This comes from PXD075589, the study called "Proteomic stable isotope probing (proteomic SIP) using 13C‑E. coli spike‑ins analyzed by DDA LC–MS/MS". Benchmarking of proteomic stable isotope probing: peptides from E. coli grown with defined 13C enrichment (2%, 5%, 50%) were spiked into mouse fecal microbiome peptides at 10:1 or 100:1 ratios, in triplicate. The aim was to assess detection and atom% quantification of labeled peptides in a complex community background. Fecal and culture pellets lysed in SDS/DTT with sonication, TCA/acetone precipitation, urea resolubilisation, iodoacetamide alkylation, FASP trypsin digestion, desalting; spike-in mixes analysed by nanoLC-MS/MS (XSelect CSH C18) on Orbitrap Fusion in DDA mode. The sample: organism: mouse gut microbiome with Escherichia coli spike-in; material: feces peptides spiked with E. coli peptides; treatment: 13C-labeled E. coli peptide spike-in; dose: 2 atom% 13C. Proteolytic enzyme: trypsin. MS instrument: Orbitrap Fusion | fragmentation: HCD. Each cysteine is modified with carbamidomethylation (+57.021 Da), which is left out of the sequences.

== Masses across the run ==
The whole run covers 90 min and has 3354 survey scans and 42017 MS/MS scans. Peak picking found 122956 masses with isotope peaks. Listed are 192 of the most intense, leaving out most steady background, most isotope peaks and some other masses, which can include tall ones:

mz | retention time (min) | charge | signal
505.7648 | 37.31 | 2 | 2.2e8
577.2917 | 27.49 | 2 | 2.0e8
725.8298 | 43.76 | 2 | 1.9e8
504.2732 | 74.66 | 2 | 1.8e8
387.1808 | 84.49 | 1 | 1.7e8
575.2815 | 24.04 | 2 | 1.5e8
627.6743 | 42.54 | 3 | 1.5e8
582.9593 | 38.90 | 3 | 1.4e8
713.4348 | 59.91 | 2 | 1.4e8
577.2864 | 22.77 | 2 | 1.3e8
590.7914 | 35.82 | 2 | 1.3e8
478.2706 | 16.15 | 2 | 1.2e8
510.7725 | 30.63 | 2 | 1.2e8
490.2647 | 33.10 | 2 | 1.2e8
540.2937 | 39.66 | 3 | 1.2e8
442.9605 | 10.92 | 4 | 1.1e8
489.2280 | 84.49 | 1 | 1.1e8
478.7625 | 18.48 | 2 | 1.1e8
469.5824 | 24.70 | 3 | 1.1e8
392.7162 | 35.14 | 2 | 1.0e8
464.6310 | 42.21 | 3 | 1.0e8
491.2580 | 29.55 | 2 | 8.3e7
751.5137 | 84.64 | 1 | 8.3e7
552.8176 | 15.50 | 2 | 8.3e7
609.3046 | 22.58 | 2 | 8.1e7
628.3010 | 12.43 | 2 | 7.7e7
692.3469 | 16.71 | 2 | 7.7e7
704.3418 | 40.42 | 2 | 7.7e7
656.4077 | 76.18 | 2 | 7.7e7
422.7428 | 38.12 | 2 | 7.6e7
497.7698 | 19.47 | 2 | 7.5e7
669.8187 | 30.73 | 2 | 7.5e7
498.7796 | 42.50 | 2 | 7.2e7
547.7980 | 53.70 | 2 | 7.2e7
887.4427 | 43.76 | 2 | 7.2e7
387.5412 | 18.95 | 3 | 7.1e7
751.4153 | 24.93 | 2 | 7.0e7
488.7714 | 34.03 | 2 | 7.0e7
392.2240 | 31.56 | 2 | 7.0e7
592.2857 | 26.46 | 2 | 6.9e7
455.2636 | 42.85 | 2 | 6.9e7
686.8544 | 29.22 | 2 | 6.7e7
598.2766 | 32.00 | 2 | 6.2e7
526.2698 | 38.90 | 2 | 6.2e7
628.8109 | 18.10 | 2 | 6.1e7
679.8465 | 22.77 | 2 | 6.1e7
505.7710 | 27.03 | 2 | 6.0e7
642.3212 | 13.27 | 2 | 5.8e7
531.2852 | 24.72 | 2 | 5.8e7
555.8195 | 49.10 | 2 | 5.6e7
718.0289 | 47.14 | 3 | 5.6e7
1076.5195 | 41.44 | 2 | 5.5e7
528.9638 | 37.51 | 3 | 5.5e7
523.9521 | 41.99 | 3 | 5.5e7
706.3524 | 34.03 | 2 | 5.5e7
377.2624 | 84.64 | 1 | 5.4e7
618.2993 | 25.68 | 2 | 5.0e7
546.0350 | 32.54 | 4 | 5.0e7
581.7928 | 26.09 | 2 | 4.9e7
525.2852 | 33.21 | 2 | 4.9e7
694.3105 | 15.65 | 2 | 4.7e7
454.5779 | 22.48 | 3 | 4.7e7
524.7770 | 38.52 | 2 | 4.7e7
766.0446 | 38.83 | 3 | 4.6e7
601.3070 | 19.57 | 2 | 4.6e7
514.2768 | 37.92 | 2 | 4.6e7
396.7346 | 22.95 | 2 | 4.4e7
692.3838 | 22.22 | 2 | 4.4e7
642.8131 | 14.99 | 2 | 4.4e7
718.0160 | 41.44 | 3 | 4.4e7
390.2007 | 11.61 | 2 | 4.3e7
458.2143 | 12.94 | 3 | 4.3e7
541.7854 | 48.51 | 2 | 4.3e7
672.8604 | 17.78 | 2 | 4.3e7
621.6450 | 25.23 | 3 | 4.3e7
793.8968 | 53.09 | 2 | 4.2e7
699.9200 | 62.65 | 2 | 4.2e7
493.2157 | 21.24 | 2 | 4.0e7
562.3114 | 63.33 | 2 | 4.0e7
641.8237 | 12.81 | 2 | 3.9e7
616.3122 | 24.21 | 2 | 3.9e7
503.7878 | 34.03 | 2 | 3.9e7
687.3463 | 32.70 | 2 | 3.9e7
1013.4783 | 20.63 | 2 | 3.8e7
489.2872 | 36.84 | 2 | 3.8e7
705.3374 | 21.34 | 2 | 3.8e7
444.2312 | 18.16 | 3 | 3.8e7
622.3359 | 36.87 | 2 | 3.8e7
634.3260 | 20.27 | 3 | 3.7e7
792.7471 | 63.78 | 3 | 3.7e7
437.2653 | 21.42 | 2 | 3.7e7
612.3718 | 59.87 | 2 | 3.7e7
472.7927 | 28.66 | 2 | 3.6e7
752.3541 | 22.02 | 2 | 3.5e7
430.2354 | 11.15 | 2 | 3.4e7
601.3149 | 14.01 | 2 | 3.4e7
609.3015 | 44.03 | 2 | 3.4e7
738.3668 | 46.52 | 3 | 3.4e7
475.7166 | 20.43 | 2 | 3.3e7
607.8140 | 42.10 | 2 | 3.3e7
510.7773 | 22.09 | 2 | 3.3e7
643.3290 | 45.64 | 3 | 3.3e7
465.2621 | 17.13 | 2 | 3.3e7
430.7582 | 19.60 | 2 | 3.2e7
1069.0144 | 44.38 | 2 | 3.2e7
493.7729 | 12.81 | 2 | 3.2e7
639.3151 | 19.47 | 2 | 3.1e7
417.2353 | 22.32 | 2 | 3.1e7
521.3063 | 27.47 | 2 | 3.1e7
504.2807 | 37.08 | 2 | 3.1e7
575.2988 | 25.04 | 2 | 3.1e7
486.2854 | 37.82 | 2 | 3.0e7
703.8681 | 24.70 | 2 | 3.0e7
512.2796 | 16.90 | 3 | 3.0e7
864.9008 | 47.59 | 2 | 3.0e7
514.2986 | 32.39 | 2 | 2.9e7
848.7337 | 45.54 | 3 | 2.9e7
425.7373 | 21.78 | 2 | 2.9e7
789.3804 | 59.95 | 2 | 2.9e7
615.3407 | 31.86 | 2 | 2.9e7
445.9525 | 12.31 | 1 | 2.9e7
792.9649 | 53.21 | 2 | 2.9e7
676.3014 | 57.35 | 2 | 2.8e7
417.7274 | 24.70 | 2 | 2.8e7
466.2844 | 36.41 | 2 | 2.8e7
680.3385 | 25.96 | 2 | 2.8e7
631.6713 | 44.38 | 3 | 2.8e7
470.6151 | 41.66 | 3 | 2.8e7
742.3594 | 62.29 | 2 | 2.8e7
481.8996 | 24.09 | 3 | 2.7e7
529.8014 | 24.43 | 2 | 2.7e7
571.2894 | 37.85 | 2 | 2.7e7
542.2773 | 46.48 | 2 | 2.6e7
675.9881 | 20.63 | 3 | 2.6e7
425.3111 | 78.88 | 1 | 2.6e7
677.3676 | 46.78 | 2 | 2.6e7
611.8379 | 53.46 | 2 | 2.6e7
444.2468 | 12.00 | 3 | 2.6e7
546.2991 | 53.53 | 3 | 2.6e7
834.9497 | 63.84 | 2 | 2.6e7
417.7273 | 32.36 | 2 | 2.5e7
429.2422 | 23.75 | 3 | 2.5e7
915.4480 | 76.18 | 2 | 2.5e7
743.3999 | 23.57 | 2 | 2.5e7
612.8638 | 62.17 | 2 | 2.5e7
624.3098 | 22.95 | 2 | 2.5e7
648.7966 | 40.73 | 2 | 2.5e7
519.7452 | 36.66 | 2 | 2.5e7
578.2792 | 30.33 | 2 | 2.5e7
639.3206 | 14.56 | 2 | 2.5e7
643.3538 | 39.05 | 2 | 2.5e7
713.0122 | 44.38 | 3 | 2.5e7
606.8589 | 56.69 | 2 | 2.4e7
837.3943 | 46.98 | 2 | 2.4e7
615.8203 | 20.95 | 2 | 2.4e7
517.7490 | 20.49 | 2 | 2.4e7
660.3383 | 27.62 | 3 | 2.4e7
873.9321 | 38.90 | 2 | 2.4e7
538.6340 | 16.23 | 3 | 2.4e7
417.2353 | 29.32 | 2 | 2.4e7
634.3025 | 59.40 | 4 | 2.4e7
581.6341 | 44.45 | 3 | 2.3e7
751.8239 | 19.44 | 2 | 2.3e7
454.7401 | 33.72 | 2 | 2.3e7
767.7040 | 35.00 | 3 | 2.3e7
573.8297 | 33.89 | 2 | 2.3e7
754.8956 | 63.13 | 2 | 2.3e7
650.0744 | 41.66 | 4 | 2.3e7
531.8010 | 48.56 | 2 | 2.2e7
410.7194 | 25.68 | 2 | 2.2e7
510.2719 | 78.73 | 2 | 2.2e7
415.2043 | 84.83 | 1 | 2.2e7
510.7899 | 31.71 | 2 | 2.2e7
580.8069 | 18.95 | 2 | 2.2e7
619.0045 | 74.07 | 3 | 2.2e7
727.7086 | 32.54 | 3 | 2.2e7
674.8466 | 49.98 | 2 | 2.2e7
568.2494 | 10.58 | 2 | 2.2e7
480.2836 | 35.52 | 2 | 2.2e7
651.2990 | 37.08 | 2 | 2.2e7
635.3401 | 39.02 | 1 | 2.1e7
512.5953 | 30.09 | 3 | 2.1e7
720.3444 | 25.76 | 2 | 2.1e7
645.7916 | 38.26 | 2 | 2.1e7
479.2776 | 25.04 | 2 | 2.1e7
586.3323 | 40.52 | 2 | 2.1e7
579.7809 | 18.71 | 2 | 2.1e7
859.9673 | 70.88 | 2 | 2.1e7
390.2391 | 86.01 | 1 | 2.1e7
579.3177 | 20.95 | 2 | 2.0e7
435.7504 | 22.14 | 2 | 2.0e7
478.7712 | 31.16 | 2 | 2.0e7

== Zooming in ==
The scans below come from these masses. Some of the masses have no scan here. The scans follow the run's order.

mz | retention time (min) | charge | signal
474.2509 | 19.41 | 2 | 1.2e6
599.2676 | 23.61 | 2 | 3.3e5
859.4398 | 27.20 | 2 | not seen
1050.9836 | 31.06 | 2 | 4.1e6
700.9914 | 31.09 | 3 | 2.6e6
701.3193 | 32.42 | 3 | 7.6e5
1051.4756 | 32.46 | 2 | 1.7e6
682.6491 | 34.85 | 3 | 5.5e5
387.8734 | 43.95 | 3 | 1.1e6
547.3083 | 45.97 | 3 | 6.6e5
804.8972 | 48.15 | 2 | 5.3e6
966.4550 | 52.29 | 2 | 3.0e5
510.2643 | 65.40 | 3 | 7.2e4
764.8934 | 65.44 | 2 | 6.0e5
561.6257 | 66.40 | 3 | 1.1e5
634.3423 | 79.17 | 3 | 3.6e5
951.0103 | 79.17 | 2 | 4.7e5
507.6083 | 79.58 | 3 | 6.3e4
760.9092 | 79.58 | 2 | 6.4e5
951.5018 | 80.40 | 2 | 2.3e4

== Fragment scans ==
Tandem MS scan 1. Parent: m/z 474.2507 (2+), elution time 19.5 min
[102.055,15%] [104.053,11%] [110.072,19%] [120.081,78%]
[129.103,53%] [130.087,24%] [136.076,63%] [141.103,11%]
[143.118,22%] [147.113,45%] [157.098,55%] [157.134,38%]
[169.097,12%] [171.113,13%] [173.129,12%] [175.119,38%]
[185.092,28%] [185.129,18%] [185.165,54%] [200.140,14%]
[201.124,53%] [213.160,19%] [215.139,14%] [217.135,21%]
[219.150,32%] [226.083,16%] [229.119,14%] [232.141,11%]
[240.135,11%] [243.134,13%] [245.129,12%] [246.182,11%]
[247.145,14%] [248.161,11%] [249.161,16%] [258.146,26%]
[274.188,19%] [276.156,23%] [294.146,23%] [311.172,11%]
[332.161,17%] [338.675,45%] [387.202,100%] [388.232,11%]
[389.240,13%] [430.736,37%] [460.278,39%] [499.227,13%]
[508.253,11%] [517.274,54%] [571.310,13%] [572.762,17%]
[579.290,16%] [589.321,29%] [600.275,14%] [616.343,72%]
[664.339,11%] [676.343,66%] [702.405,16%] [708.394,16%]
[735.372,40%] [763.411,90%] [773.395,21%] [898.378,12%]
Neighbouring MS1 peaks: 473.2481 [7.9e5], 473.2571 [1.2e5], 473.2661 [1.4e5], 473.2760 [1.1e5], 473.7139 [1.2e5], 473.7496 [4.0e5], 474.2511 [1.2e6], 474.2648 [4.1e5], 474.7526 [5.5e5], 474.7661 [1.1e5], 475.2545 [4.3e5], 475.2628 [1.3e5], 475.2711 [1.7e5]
Fragment assignments:
763.411	y6+
120.081	imm. F
616.343	y5+
157.098	a2+
517.274	y4+
175.119	y1+
430.736	y7++
185.092	b2+
274.188	y2+
332.161	b3+
102.055	imm. E
388.232	y3+
Leading candidate: SPFVENVR - 99%

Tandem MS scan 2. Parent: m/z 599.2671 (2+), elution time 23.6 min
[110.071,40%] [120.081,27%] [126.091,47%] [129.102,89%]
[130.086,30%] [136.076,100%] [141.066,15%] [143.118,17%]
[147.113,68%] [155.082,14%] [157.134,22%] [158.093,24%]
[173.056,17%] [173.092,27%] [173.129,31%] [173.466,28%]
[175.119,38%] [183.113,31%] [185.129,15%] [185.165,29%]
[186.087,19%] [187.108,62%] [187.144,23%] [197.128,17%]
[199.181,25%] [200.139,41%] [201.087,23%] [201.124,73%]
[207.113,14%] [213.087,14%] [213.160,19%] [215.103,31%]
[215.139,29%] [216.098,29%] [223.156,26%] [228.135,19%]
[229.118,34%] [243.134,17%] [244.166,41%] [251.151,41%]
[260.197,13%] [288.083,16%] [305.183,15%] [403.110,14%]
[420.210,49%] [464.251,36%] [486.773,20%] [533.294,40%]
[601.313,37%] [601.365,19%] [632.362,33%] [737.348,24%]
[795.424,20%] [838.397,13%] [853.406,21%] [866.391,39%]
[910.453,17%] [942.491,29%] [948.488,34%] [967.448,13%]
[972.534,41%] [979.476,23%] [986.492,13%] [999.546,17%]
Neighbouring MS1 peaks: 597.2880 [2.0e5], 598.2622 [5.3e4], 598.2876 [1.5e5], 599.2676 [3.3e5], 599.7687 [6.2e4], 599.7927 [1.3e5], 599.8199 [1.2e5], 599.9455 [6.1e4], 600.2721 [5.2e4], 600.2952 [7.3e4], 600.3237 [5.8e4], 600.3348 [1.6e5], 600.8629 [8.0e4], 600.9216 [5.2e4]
Fragment assignments:
136.076	imm. Y
129.102	y1-H2O+
147.113	y1+
420.210	y4+
533.294	y5+
632.362	y6+
130.086	y1-NH3+
795.424	y7+
910.453	y8+
173.056	b2+
288.083	b3+
305.183	y3+
403.110	b4+
Leading candidate: DGDDYVIN[Deamidated]GTK - 99%

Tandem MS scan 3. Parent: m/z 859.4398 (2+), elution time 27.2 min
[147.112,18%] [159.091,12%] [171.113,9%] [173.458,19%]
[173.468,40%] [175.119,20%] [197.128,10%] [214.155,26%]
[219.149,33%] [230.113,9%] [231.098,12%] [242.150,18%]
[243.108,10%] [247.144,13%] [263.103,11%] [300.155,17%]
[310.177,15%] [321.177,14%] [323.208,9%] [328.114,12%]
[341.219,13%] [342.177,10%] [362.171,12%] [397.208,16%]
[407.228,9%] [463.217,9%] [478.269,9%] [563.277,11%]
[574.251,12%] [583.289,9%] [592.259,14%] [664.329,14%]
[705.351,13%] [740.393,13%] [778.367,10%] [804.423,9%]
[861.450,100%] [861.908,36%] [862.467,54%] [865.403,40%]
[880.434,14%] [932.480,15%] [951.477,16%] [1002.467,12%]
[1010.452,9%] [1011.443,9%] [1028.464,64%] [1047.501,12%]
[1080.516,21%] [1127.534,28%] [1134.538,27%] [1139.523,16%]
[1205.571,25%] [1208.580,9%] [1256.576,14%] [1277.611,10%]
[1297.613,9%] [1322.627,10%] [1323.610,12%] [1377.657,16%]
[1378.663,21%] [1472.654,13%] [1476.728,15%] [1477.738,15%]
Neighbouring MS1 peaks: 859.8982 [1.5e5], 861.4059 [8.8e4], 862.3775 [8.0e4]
Fragment assignments:
1134.538	y12+
214.155	a2+
1205.571	y13+
1378.663	y15+ 13C
175.119	y1+
242.150	b2+
1377.657	y15+
1477.738	y16+ 13C
1476.728	y16+
932.480	y10+
705.351	y7+
341.219	b3+
1047.501	y11+
323.208	b3-H2O+
804.423	y8+
Leading candidate: QIVTAASDGAVASTAAER - 98%

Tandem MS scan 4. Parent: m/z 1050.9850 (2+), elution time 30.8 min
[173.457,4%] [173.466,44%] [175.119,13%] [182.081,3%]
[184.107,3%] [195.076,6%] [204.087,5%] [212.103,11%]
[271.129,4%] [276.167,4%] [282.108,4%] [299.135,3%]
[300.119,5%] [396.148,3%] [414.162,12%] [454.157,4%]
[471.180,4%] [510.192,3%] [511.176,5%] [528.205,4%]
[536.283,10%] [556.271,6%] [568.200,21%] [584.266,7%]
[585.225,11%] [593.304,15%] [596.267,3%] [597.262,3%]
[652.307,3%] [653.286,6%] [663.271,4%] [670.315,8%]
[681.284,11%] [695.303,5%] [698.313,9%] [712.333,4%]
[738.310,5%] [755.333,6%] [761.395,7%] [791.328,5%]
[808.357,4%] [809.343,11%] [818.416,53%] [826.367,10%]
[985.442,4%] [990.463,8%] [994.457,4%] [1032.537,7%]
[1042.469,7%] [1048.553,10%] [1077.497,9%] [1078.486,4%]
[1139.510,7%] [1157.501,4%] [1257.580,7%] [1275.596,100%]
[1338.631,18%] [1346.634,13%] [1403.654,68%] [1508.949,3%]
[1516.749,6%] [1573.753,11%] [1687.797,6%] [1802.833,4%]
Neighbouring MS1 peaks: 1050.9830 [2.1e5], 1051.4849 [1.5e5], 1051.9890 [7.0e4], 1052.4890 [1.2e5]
Fragment assignments:
1275.596	y13+
1403.654	y15+
818.416	y8+
568.200	b6-NH3+
593.304	y5+
1346.634	y14+
175.119	y1+
414.162	b4+
1573.753	y17+
681.284	b7-NH3+
809.343	b9-NH3+
212.103	b2+
585.225	b6+
826.367	b9+
536.283	y4+
698.313	b7+
1077.497	y11+
670.315	a7+
990.463	y10+
1257.580	y13-H2O+
1042.469	parent-NH3++
584.266	internal-PSDNGI
761.395	y7+
755.333	b8+
1516.749	y16+
195.076	b2-NH3+
1687.797	y18+
738.310	b8-NH3+
511.176	b5-NH3+
300.119	internal-PSD
1802.833	y19+
808.357	b9-H2O+
276.167	y2+
471.180	internal-PSDNG
282.108	b3-NH3+
985.442	y21-NH3++
528.205	b5+
184.107	a2+
396.148	b4-H2O+
299.135	b3+
510.192	b5-H2O+
Leading candidate: NPSDNGIGAPTSGDGPAGPYTR - 99%

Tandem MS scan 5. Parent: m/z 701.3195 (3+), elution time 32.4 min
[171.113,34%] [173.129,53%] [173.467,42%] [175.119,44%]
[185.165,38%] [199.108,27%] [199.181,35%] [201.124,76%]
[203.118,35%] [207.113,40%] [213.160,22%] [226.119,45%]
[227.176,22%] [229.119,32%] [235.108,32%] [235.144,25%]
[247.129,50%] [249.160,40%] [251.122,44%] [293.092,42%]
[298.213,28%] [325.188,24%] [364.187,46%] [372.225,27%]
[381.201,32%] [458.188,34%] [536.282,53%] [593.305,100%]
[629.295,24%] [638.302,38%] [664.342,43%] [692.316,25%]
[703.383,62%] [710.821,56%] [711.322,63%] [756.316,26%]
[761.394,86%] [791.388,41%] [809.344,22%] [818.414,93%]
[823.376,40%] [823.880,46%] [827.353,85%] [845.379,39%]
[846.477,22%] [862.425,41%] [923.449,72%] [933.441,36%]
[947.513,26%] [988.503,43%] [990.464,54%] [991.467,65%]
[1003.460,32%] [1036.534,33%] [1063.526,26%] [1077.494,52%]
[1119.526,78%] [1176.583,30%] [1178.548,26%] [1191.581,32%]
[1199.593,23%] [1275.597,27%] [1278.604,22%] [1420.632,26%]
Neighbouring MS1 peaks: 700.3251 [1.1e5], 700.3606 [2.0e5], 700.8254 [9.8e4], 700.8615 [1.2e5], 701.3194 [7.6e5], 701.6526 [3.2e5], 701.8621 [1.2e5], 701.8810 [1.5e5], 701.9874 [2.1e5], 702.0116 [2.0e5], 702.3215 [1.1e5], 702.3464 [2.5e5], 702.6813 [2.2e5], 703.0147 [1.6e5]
Compared with scan 4, this peptide measures about 0.98 Da heavier. The peaks in common include that scan's y1+, y4+, y5+, y7+, y8+, y10+, y11+ and y13+. Moved by the same mass: scan 4's b8+ to 756.316, b9+ to 827.353.
Fragment assignments:
593.305	y5+
818.414	y8+
761.394	y7+
827.353	b9+
991.467	y10+ 13C
990.464	y10+
536.282	y4+
1077.494	y11+
226.119	internal-GAP
175.119	y1+
664.342	y6+
638.302	y13++
933.441	y9+
458.188	internal-PTSGD
381.201	y7++
1275.597	y13+
756.316	b8+
1178.548	y12+
629.295	y13-H2O++
809.344	b9-H2O+
Leading candidate: NPSDN[Deamidated]GIGAPTSGDGPAGPYTR - 85%; else N[Deamidated]PSDNGIGAPTSGDGPAGPYTR - 5%
Same sequence; the site is what is uncertain.

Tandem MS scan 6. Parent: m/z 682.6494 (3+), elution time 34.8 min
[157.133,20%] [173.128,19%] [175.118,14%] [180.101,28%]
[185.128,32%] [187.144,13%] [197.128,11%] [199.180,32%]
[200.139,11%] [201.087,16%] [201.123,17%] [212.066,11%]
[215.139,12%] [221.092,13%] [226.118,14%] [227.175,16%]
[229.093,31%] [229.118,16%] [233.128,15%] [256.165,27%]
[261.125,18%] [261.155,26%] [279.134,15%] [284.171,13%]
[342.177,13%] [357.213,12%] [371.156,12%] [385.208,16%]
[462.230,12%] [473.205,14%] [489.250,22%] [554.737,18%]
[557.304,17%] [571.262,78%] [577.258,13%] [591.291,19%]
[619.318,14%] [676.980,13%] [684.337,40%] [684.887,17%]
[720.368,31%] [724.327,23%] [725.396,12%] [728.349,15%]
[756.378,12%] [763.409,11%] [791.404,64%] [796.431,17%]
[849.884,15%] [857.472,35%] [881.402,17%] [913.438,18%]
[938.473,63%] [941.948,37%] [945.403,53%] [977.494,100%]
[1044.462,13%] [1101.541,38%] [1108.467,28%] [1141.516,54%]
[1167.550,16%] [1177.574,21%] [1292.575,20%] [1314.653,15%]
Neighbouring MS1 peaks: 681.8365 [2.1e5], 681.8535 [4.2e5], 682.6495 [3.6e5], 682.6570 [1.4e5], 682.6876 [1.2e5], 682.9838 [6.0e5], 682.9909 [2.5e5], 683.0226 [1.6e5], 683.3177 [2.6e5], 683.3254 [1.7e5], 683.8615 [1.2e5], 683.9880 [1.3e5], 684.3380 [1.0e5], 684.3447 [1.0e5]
Fragment assignments:
791.404	b7+
938.473	b8+
945.403	y9+
1101.541	b9+
720.368	b6+
1108.467	y10+
261.155	y3+
591.291	y6+
554.737	y10++
557.304	b5+
728.349	y7+
473.205	y9++
676.980	parent-NH3+++
357.213	y4-NH3+
763.409	a7+
Leading candidate: RAELSYAFYGCHCGLGGK - 90%

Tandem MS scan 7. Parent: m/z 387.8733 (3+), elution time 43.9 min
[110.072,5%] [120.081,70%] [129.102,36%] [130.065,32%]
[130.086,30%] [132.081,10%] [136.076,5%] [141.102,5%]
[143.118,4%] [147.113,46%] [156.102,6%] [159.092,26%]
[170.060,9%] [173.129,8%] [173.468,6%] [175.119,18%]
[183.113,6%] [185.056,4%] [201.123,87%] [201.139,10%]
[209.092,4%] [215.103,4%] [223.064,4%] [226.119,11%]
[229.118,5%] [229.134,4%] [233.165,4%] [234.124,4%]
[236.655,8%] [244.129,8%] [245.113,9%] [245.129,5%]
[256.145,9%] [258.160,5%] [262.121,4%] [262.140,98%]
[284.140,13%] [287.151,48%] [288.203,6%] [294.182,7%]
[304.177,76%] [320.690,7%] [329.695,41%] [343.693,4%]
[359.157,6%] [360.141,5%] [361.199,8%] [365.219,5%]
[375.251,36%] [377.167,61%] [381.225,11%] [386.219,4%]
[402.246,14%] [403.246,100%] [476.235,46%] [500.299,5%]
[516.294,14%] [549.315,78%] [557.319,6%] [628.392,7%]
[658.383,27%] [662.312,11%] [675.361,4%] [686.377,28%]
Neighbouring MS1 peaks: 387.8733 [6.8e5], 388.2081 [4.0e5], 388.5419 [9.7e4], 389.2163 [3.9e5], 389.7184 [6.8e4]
Fragment assignments:
403.246	b3+
262.140	y2+
304.177	b2+
120.081	imm. F
377.167	y3+
287.151	b2-NH3+
476.235	y4+
147.113	y1+
375.251	a3+
129.102	y1-H2O+
130.086	y1-NH3+
686.377	b5+
658.383	a5+
159.092	imm. W
284.140	internal-PW
662.312	y5+
256.145	internal-PW-CO
245.113	y2-NH3+
244.129	y2-H2O+
359.157	y3-H2O+
500.299	b4+
360.141	y3-NH3+
215.103	internal-VD
386.219	b3-NH3+
343.693	b5++
Leading candidate: FRVPWVDDK - 99%

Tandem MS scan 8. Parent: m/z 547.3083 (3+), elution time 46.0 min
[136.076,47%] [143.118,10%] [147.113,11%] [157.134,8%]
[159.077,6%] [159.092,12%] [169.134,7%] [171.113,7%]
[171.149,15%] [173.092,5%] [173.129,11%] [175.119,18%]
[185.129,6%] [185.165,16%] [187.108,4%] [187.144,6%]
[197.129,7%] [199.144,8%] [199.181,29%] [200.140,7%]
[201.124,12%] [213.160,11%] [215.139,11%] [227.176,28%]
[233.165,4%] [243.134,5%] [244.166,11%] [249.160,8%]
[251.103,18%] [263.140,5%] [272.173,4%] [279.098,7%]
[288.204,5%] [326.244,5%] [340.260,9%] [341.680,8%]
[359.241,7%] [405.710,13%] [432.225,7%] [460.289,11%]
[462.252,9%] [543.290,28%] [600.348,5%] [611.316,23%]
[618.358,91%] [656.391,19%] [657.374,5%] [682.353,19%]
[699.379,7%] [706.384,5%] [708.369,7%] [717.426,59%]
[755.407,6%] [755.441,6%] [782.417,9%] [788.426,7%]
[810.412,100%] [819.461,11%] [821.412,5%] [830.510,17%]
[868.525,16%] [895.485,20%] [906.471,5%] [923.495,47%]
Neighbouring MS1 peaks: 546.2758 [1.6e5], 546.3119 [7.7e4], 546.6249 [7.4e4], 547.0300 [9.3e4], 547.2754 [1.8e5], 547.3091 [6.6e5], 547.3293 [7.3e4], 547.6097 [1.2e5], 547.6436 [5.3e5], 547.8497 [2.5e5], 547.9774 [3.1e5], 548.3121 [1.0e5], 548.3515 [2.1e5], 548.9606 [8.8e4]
Fragment assignments:
810.412	b7+
618.358	y6+
717.426	y7+
923.495	b8+
611.316	b5+
682.353	b6+
175.119	y1+
830.510	y8+
185.165	internal-IV-CO
405.710	b7++
460.289	y4+
215.139	internal-TI
213.160	internal-IV
143.118	internal-VA-CO
462.252	b8++
782.417	a7+
341.680	b6++
157.134	internal-IA-CO
197.129	internal-TI-H2O
171.113	internal-VA
359.241	y3+
187.144	internal-TI-CO
159.077	internal-AS
185.129	internal-IA
243.134	internal-EL
600.348	y6-H2O+
906.471	b8-NH3+
Leading candidate: RPELDAQIVASTIAR - 99%

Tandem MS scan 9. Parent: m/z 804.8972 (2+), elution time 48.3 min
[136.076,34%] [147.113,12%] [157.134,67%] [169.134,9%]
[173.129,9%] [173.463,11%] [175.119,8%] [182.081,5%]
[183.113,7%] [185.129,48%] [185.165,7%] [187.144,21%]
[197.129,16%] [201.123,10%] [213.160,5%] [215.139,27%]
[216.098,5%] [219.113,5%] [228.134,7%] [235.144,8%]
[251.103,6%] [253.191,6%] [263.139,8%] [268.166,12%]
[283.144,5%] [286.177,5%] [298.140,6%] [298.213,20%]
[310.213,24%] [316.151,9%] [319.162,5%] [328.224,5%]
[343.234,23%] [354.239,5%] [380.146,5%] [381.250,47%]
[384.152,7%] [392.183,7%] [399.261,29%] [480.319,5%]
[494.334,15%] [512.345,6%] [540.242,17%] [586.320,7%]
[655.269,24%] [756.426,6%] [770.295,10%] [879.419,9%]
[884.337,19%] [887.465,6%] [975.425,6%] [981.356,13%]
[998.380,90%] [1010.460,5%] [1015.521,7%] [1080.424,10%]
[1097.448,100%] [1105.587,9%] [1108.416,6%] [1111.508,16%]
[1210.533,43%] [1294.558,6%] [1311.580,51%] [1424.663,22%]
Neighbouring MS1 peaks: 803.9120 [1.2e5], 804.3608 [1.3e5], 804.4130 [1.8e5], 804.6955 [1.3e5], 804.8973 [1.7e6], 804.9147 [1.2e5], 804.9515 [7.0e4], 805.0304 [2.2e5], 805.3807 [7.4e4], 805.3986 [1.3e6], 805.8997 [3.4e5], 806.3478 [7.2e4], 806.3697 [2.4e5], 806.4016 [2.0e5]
Fragment assignments:
1097.448	y9+
998.380	y8+
157.134	a2+
1311.580	y11+
185.129	b2+
381.250	b4-H2O+
1210.533	y10+
136.076	imm. Y
399.261	b4+
215.139	internal-LT
310.213	internal-ILT-H2O
655.269	y5+
1424.663	y12+
187.144	internal-LT-CO
298.213	b3+
884.337	y7+
540.242	y4+
197.129	internal-LT-H2O
494.334	b5-H2O+
981.356	y8-NH3+
770.295	y6+
1080.424	y9-NH3+
185.165	internal-LV-CO
1294.558	y11-NH3+
512.345	b5+
251.103	y2-H2O+
182.081	y1+
213.160	internal-LV
328.224	internal-ILT
Leading candidate: AILTLVNNDDRDSY - 99%

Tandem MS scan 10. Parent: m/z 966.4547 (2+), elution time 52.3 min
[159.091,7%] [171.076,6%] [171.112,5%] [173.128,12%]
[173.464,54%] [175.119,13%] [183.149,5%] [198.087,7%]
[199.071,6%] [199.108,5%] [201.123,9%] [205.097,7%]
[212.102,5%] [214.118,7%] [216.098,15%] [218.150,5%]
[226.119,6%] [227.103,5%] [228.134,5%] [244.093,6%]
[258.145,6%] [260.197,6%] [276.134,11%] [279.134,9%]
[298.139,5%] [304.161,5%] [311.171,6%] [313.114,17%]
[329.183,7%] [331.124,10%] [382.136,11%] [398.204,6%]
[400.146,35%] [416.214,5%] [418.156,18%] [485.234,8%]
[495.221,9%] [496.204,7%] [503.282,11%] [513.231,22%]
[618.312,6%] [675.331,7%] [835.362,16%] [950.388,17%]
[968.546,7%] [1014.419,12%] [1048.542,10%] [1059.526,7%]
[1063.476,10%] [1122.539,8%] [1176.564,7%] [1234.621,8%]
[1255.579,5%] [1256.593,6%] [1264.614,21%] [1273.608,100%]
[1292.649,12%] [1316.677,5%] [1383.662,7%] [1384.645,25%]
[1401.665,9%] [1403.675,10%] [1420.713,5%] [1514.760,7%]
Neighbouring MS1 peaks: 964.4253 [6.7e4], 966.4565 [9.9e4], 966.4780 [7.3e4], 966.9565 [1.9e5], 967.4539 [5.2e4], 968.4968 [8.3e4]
Fragment assignments:
1273.608	y11+
400.146	b4-H2O+
1384.645	y12-NH3+
513.231	b5-H2O+
418.156	b4+
313.114	b3-H2O+
950.388	y8+
835.362	y7+
216.098	internal-SQ
173.128	internal-SL-CO
503.282	y4+
331.124	b3+
1063.476	y9+
201.123	internal-SL
1401.665	y12+
198.087	internal-SQ-H2O
675.331	y6+
1514.760	y13+
1176.564	y10+
1383.662	y12-H2O+
329.183	internal-QSL
244.093	internal-NE
1256.593	y11-NH3+
260.197	y2+
311.171	internal-QSL-H2O
226.119	internal-QP
618.312	y5+
416.214	internal-SQSL
Leading candidate: DSQSLQPLLDCGDNEIK - 99%

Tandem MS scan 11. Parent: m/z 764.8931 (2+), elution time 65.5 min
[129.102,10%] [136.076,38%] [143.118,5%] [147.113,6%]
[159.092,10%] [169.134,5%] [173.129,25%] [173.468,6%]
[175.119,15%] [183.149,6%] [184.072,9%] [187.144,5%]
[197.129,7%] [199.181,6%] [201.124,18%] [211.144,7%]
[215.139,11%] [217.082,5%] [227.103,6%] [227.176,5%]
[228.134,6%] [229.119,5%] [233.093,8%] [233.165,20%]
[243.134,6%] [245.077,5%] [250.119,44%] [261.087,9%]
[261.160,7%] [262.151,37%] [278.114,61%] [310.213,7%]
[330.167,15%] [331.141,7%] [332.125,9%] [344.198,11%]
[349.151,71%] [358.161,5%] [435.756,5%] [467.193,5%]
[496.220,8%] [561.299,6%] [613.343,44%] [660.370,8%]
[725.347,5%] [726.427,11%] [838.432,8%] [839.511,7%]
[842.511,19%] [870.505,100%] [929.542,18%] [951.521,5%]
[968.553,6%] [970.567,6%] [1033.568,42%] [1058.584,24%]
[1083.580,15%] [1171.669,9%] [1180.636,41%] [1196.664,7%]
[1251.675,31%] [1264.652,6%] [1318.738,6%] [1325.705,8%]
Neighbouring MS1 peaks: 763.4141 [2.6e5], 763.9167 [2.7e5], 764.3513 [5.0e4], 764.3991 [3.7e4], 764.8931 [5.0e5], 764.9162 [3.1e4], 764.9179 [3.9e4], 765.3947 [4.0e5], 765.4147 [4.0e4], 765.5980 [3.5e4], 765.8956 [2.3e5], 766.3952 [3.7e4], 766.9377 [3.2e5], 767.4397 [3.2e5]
Fragment assignments:
870.505	y8+
349.151	b3+
278.114	b2+
250.119	a2+
1033.568	y9+
1180.636	y10+
136.076	imm. Y
262.151	y2+
1251.675	y11+
175.119	y1+
261.087	b2-NH3+
332.125	b3-NH3+
496.220	b4+
660.370	y6+
331.141	b3-H2O+
310.213	internal-PIV
211.144	internal-PI
183.149	internal-PI-CO
561.299	y5+
435.756	y8++
Leading candidate: NYAFYPIVIADSR - 99%

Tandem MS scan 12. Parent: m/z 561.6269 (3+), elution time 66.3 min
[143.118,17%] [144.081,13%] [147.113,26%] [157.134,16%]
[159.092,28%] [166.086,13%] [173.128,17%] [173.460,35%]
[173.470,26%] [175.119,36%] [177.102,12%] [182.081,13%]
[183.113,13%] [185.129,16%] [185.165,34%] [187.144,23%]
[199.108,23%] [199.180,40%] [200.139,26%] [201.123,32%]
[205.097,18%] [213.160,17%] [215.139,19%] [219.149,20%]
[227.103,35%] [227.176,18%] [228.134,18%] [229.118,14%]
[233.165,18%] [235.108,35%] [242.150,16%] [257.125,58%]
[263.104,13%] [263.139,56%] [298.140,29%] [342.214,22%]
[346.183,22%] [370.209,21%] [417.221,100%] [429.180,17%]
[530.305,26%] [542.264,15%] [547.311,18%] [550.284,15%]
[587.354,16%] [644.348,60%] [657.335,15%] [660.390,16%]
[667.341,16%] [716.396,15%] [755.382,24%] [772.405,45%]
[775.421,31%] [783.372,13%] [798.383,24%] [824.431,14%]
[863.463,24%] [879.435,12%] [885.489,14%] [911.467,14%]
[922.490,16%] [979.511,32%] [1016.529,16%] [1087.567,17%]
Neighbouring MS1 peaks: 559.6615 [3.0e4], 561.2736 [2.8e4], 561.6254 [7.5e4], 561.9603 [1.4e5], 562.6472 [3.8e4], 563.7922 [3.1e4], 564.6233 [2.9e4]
Fragment assignments:
417.221	y4+
644.348	y6+
257.125	b3+
772.405	y7+
175.119	y1+
298.140	internal-PEA
530.305	y5+
798.383	b8+
755.382	y7-NH3+
342.214	a4+
346.183	y3+
370.209	b4+
1087.567	y10+
429.180	internal-PEAM
1016.529	y9+
667.341	b7+
657.335	y12++
542.264	internal-PEAMI
885.489	y8+
911.467	b9+
Leading candidate: AANLPEAMIQNIANGR - 99%

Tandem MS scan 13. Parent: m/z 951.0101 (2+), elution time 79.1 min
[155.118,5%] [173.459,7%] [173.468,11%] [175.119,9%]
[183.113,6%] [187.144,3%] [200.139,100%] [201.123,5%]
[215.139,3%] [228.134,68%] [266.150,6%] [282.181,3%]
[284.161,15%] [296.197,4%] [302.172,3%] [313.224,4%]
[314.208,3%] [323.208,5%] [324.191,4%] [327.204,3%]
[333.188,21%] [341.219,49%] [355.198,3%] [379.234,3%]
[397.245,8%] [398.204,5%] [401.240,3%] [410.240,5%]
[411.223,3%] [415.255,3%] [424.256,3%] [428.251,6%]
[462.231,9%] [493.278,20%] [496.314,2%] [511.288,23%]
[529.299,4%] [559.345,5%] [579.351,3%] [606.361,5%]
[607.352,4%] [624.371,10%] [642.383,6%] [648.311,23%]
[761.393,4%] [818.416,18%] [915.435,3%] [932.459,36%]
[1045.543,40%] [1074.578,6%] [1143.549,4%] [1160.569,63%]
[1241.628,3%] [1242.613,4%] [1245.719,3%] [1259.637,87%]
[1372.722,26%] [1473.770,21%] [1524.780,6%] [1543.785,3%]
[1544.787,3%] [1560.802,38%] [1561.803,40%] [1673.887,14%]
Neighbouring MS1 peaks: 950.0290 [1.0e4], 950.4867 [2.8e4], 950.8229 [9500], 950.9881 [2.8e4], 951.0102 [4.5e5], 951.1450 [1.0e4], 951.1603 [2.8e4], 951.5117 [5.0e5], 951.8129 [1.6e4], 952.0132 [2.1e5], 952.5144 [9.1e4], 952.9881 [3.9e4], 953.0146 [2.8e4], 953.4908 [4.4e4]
Fragment assignments:
200.139	a2+
1259.637	y11+
228.134	b2+
1160.569	y10+
341.219	b3+
1561.803	y14+ 13C
1045.543	y9+
1560.802	y14+
932.459	y8+
1372.722	y12+
648.311	y5+
511.288	b5-H2O+
333.188	y3+
1473.770	y13+
818.416	y7+
284.161	internal-LST-H2O
1673.887	y15+
624.371	b6-H2O+
175.119	y1+
462.231	y4+
428.251	b4+
183.113	internal-LS-H2O
642.383	b6+
410.240	b4-H2O+
201.123	internal-LS
323.208	b3-H2O+
296.197	internal-ILS-H2O
529.299	b5+
1242.613	y11-NH3+
1143.549	y10-NH3+
761.393	y6+
313.224	a3+
324.191	b3-NH3+
1544.787	y14-NH3+ 13C
1543.785	y14-NH3+
187.144	internal-TI-CO
302.172	internal-LST
1241.628	y11-H2O+
401.240	internal-STIV
314.208	internal-ILS
415.255	internal-ILST
915.435	y8-NH3+
215.139	internal-TI
411.223	b4-NH3+
Leading candidate: NILSTIVDINGIWEGTR - 99%

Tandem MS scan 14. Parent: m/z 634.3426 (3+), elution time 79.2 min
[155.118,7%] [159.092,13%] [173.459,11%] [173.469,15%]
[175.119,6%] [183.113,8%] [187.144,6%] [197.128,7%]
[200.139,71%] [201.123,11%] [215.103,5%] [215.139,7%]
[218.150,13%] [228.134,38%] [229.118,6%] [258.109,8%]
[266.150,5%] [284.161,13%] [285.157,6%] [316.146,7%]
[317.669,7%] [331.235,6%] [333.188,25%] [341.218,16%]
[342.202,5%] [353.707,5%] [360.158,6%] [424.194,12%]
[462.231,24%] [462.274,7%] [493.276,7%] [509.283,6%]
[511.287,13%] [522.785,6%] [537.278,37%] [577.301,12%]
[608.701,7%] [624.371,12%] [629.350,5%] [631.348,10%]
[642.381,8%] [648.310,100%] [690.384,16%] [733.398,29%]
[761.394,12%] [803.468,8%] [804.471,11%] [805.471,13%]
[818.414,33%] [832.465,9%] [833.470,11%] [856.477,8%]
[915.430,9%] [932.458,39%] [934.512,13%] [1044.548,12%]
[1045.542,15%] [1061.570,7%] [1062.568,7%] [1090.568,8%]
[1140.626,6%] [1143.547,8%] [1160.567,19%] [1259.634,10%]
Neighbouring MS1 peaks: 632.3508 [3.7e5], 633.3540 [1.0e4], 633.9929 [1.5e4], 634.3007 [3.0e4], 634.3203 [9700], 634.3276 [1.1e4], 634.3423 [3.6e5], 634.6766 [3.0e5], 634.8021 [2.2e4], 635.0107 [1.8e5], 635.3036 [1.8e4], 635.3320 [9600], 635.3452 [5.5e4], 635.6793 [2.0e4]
Same neutral mass as scan 13, at another charge and at about the same time. Recurring here: that scan's y4+, y5+, y6+, y7+, y8+, y9+, y10+ and y11+.
Fragment assignments:
648.310	y5+
200.139	a2+
932.458	y8+
228.134	b2+
818.414	y7+
333.188	y3+
462.231	y4+
1160.567	y10+
341.218	b3+
1045.542	y9+
159.092	imm. W
511.287	b5-H2O+
624.371	b6-H2O+
761.394	y6+
201.123	internal-LS
1259.634	y11+
915.430	y8-NH3+
856.477	b8+
1143.547	y10-NH3+
642.381	b6+
183.113	internal-LS-H2O
215.139	internal-TI
316.146	y5-NH3++
197.128	internal-TI-H2O
1140.626	b11+
229.118	internal-DI
187.144	internal-TI-CO
285.157	internal-ING
175.119	y1+
215.103	internal-VD
Leading candidate: NILSTIVDINGIWEGTR - 99%

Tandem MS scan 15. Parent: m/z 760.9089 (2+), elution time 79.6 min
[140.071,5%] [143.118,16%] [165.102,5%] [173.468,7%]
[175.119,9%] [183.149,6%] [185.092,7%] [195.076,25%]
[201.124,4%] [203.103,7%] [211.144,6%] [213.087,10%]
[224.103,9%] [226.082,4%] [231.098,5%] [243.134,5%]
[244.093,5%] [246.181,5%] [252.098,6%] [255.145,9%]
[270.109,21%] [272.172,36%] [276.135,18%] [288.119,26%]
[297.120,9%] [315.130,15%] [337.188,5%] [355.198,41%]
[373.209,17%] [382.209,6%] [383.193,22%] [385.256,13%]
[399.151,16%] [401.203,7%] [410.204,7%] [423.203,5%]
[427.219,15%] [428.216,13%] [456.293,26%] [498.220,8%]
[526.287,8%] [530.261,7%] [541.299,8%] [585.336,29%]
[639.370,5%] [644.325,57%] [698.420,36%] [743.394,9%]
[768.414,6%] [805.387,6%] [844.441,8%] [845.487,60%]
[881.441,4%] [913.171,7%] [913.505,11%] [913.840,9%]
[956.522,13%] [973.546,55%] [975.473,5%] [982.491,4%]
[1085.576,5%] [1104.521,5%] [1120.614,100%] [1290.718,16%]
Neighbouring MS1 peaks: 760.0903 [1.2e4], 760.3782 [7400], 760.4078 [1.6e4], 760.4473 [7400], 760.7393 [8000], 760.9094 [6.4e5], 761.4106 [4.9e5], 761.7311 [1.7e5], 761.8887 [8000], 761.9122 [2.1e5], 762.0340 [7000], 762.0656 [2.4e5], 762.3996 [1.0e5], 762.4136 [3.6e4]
Fragment assignments:
1120.614	y9+
845.487	y7+
973.546	y8+
698.420	y6+
272.172	y2+
585.336	y5+
288.119	b3+
456.293	y4+
383.193	b4-H2O+
270.109	b3-H2O+
276.135	internal-FQ
373.209	a4+
1290.718	y11+
385.256	y3+
956.522	y8-NH3+
213.087	b2-H2O+
255.145	y2-NH3+
175.119	y1+
530.261	b5-H2O+
401.203	b4+
203.103	a2+
211.144	internal-LP
183.149	internal-LP-CO
805.387	b7-H2O+
243.134	internal-LE
423.203	internal-FQF
231.098	b2+
Leading candidate: ETGIFQFLEALPR - 99%

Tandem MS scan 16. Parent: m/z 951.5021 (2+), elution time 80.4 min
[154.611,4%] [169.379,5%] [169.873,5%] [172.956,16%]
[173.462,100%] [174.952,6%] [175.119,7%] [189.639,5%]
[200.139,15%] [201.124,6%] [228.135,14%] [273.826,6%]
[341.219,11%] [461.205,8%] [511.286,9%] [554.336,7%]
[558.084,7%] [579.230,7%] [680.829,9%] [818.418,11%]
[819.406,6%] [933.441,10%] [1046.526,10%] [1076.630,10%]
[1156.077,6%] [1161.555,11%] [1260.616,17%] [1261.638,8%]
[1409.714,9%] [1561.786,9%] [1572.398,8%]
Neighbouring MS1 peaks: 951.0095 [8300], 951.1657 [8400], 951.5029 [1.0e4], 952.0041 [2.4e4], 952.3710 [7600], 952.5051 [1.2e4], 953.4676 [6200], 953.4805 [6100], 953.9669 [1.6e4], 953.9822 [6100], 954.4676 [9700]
Against scan 14, this peptide measures about 0.98 Da heavier. Recurring here: that scan's b2+, b3+, y1+ and y7+. Shifted by that mass: that scan's y8+ to 933.441, y9+ to 1046.526, y10+ to 1161.555, y11+ to 1260.616.
Fragment assignments:
1260.616	y11+
200.139	a2+
228.135	b2+
818.418	y7+
341.219	b3+
1161.555	y10+
1046.526	y9+
933.441	y8+
1561.786	y14+
511.286	b5-H2O+
175.119	y1+
Leading candidate: NILSTIVDIN[Deamidated]GIWEGTR - 90%

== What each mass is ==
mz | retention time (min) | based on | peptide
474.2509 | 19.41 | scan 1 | SPFVENVR
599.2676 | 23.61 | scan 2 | DGDDYVIN[Deamidated]GTK
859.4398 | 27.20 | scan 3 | QIVTAASDGAVASTAAER
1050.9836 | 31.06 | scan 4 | NPSDNGIGAPTSGDGPAGPYTR
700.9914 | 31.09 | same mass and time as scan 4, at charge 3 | NPSDNGIGAPTSGDGPAGPYTR
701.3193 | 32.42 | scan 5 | NPSDN[Deamidated]GIGAPTSGDGPAGPYTR (site uncertain)
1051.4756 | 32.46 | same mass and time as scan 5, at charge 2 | NPSDN[Deamidated]GIGAPTSGDGPAGPYTR (site uncertain)
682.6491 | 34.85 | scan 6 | RAELSYAFYGCHCGLGGK
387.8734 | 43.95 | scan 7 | FRVPWVDDK
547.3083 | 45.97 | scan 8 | RPELDAQIVASTIAR
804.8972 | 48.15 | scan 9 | AILTLVNNDDRDSY
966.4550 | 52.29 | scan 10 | DSQSLQPLLDCGDNEIK
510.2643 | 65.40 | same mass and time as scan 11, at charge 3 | NYAFYPIVIADSR
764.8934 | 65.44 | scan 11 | NYAFYPIVIADSR
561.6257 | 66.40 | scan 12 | AANLPEAMIQNIANGR
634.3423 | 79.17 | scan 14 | NILSTIVDINGIWEGTR
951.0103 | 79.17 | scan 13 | NILSTIVDINGIWEGTR
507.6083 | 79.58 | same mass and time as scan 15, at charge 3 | ETGIFQFLEALPR
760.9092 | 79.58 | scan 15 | ETGIFQFLEALPR
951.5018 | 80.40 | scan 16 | NILSTIVDIN[Deamidated]GIWEGTR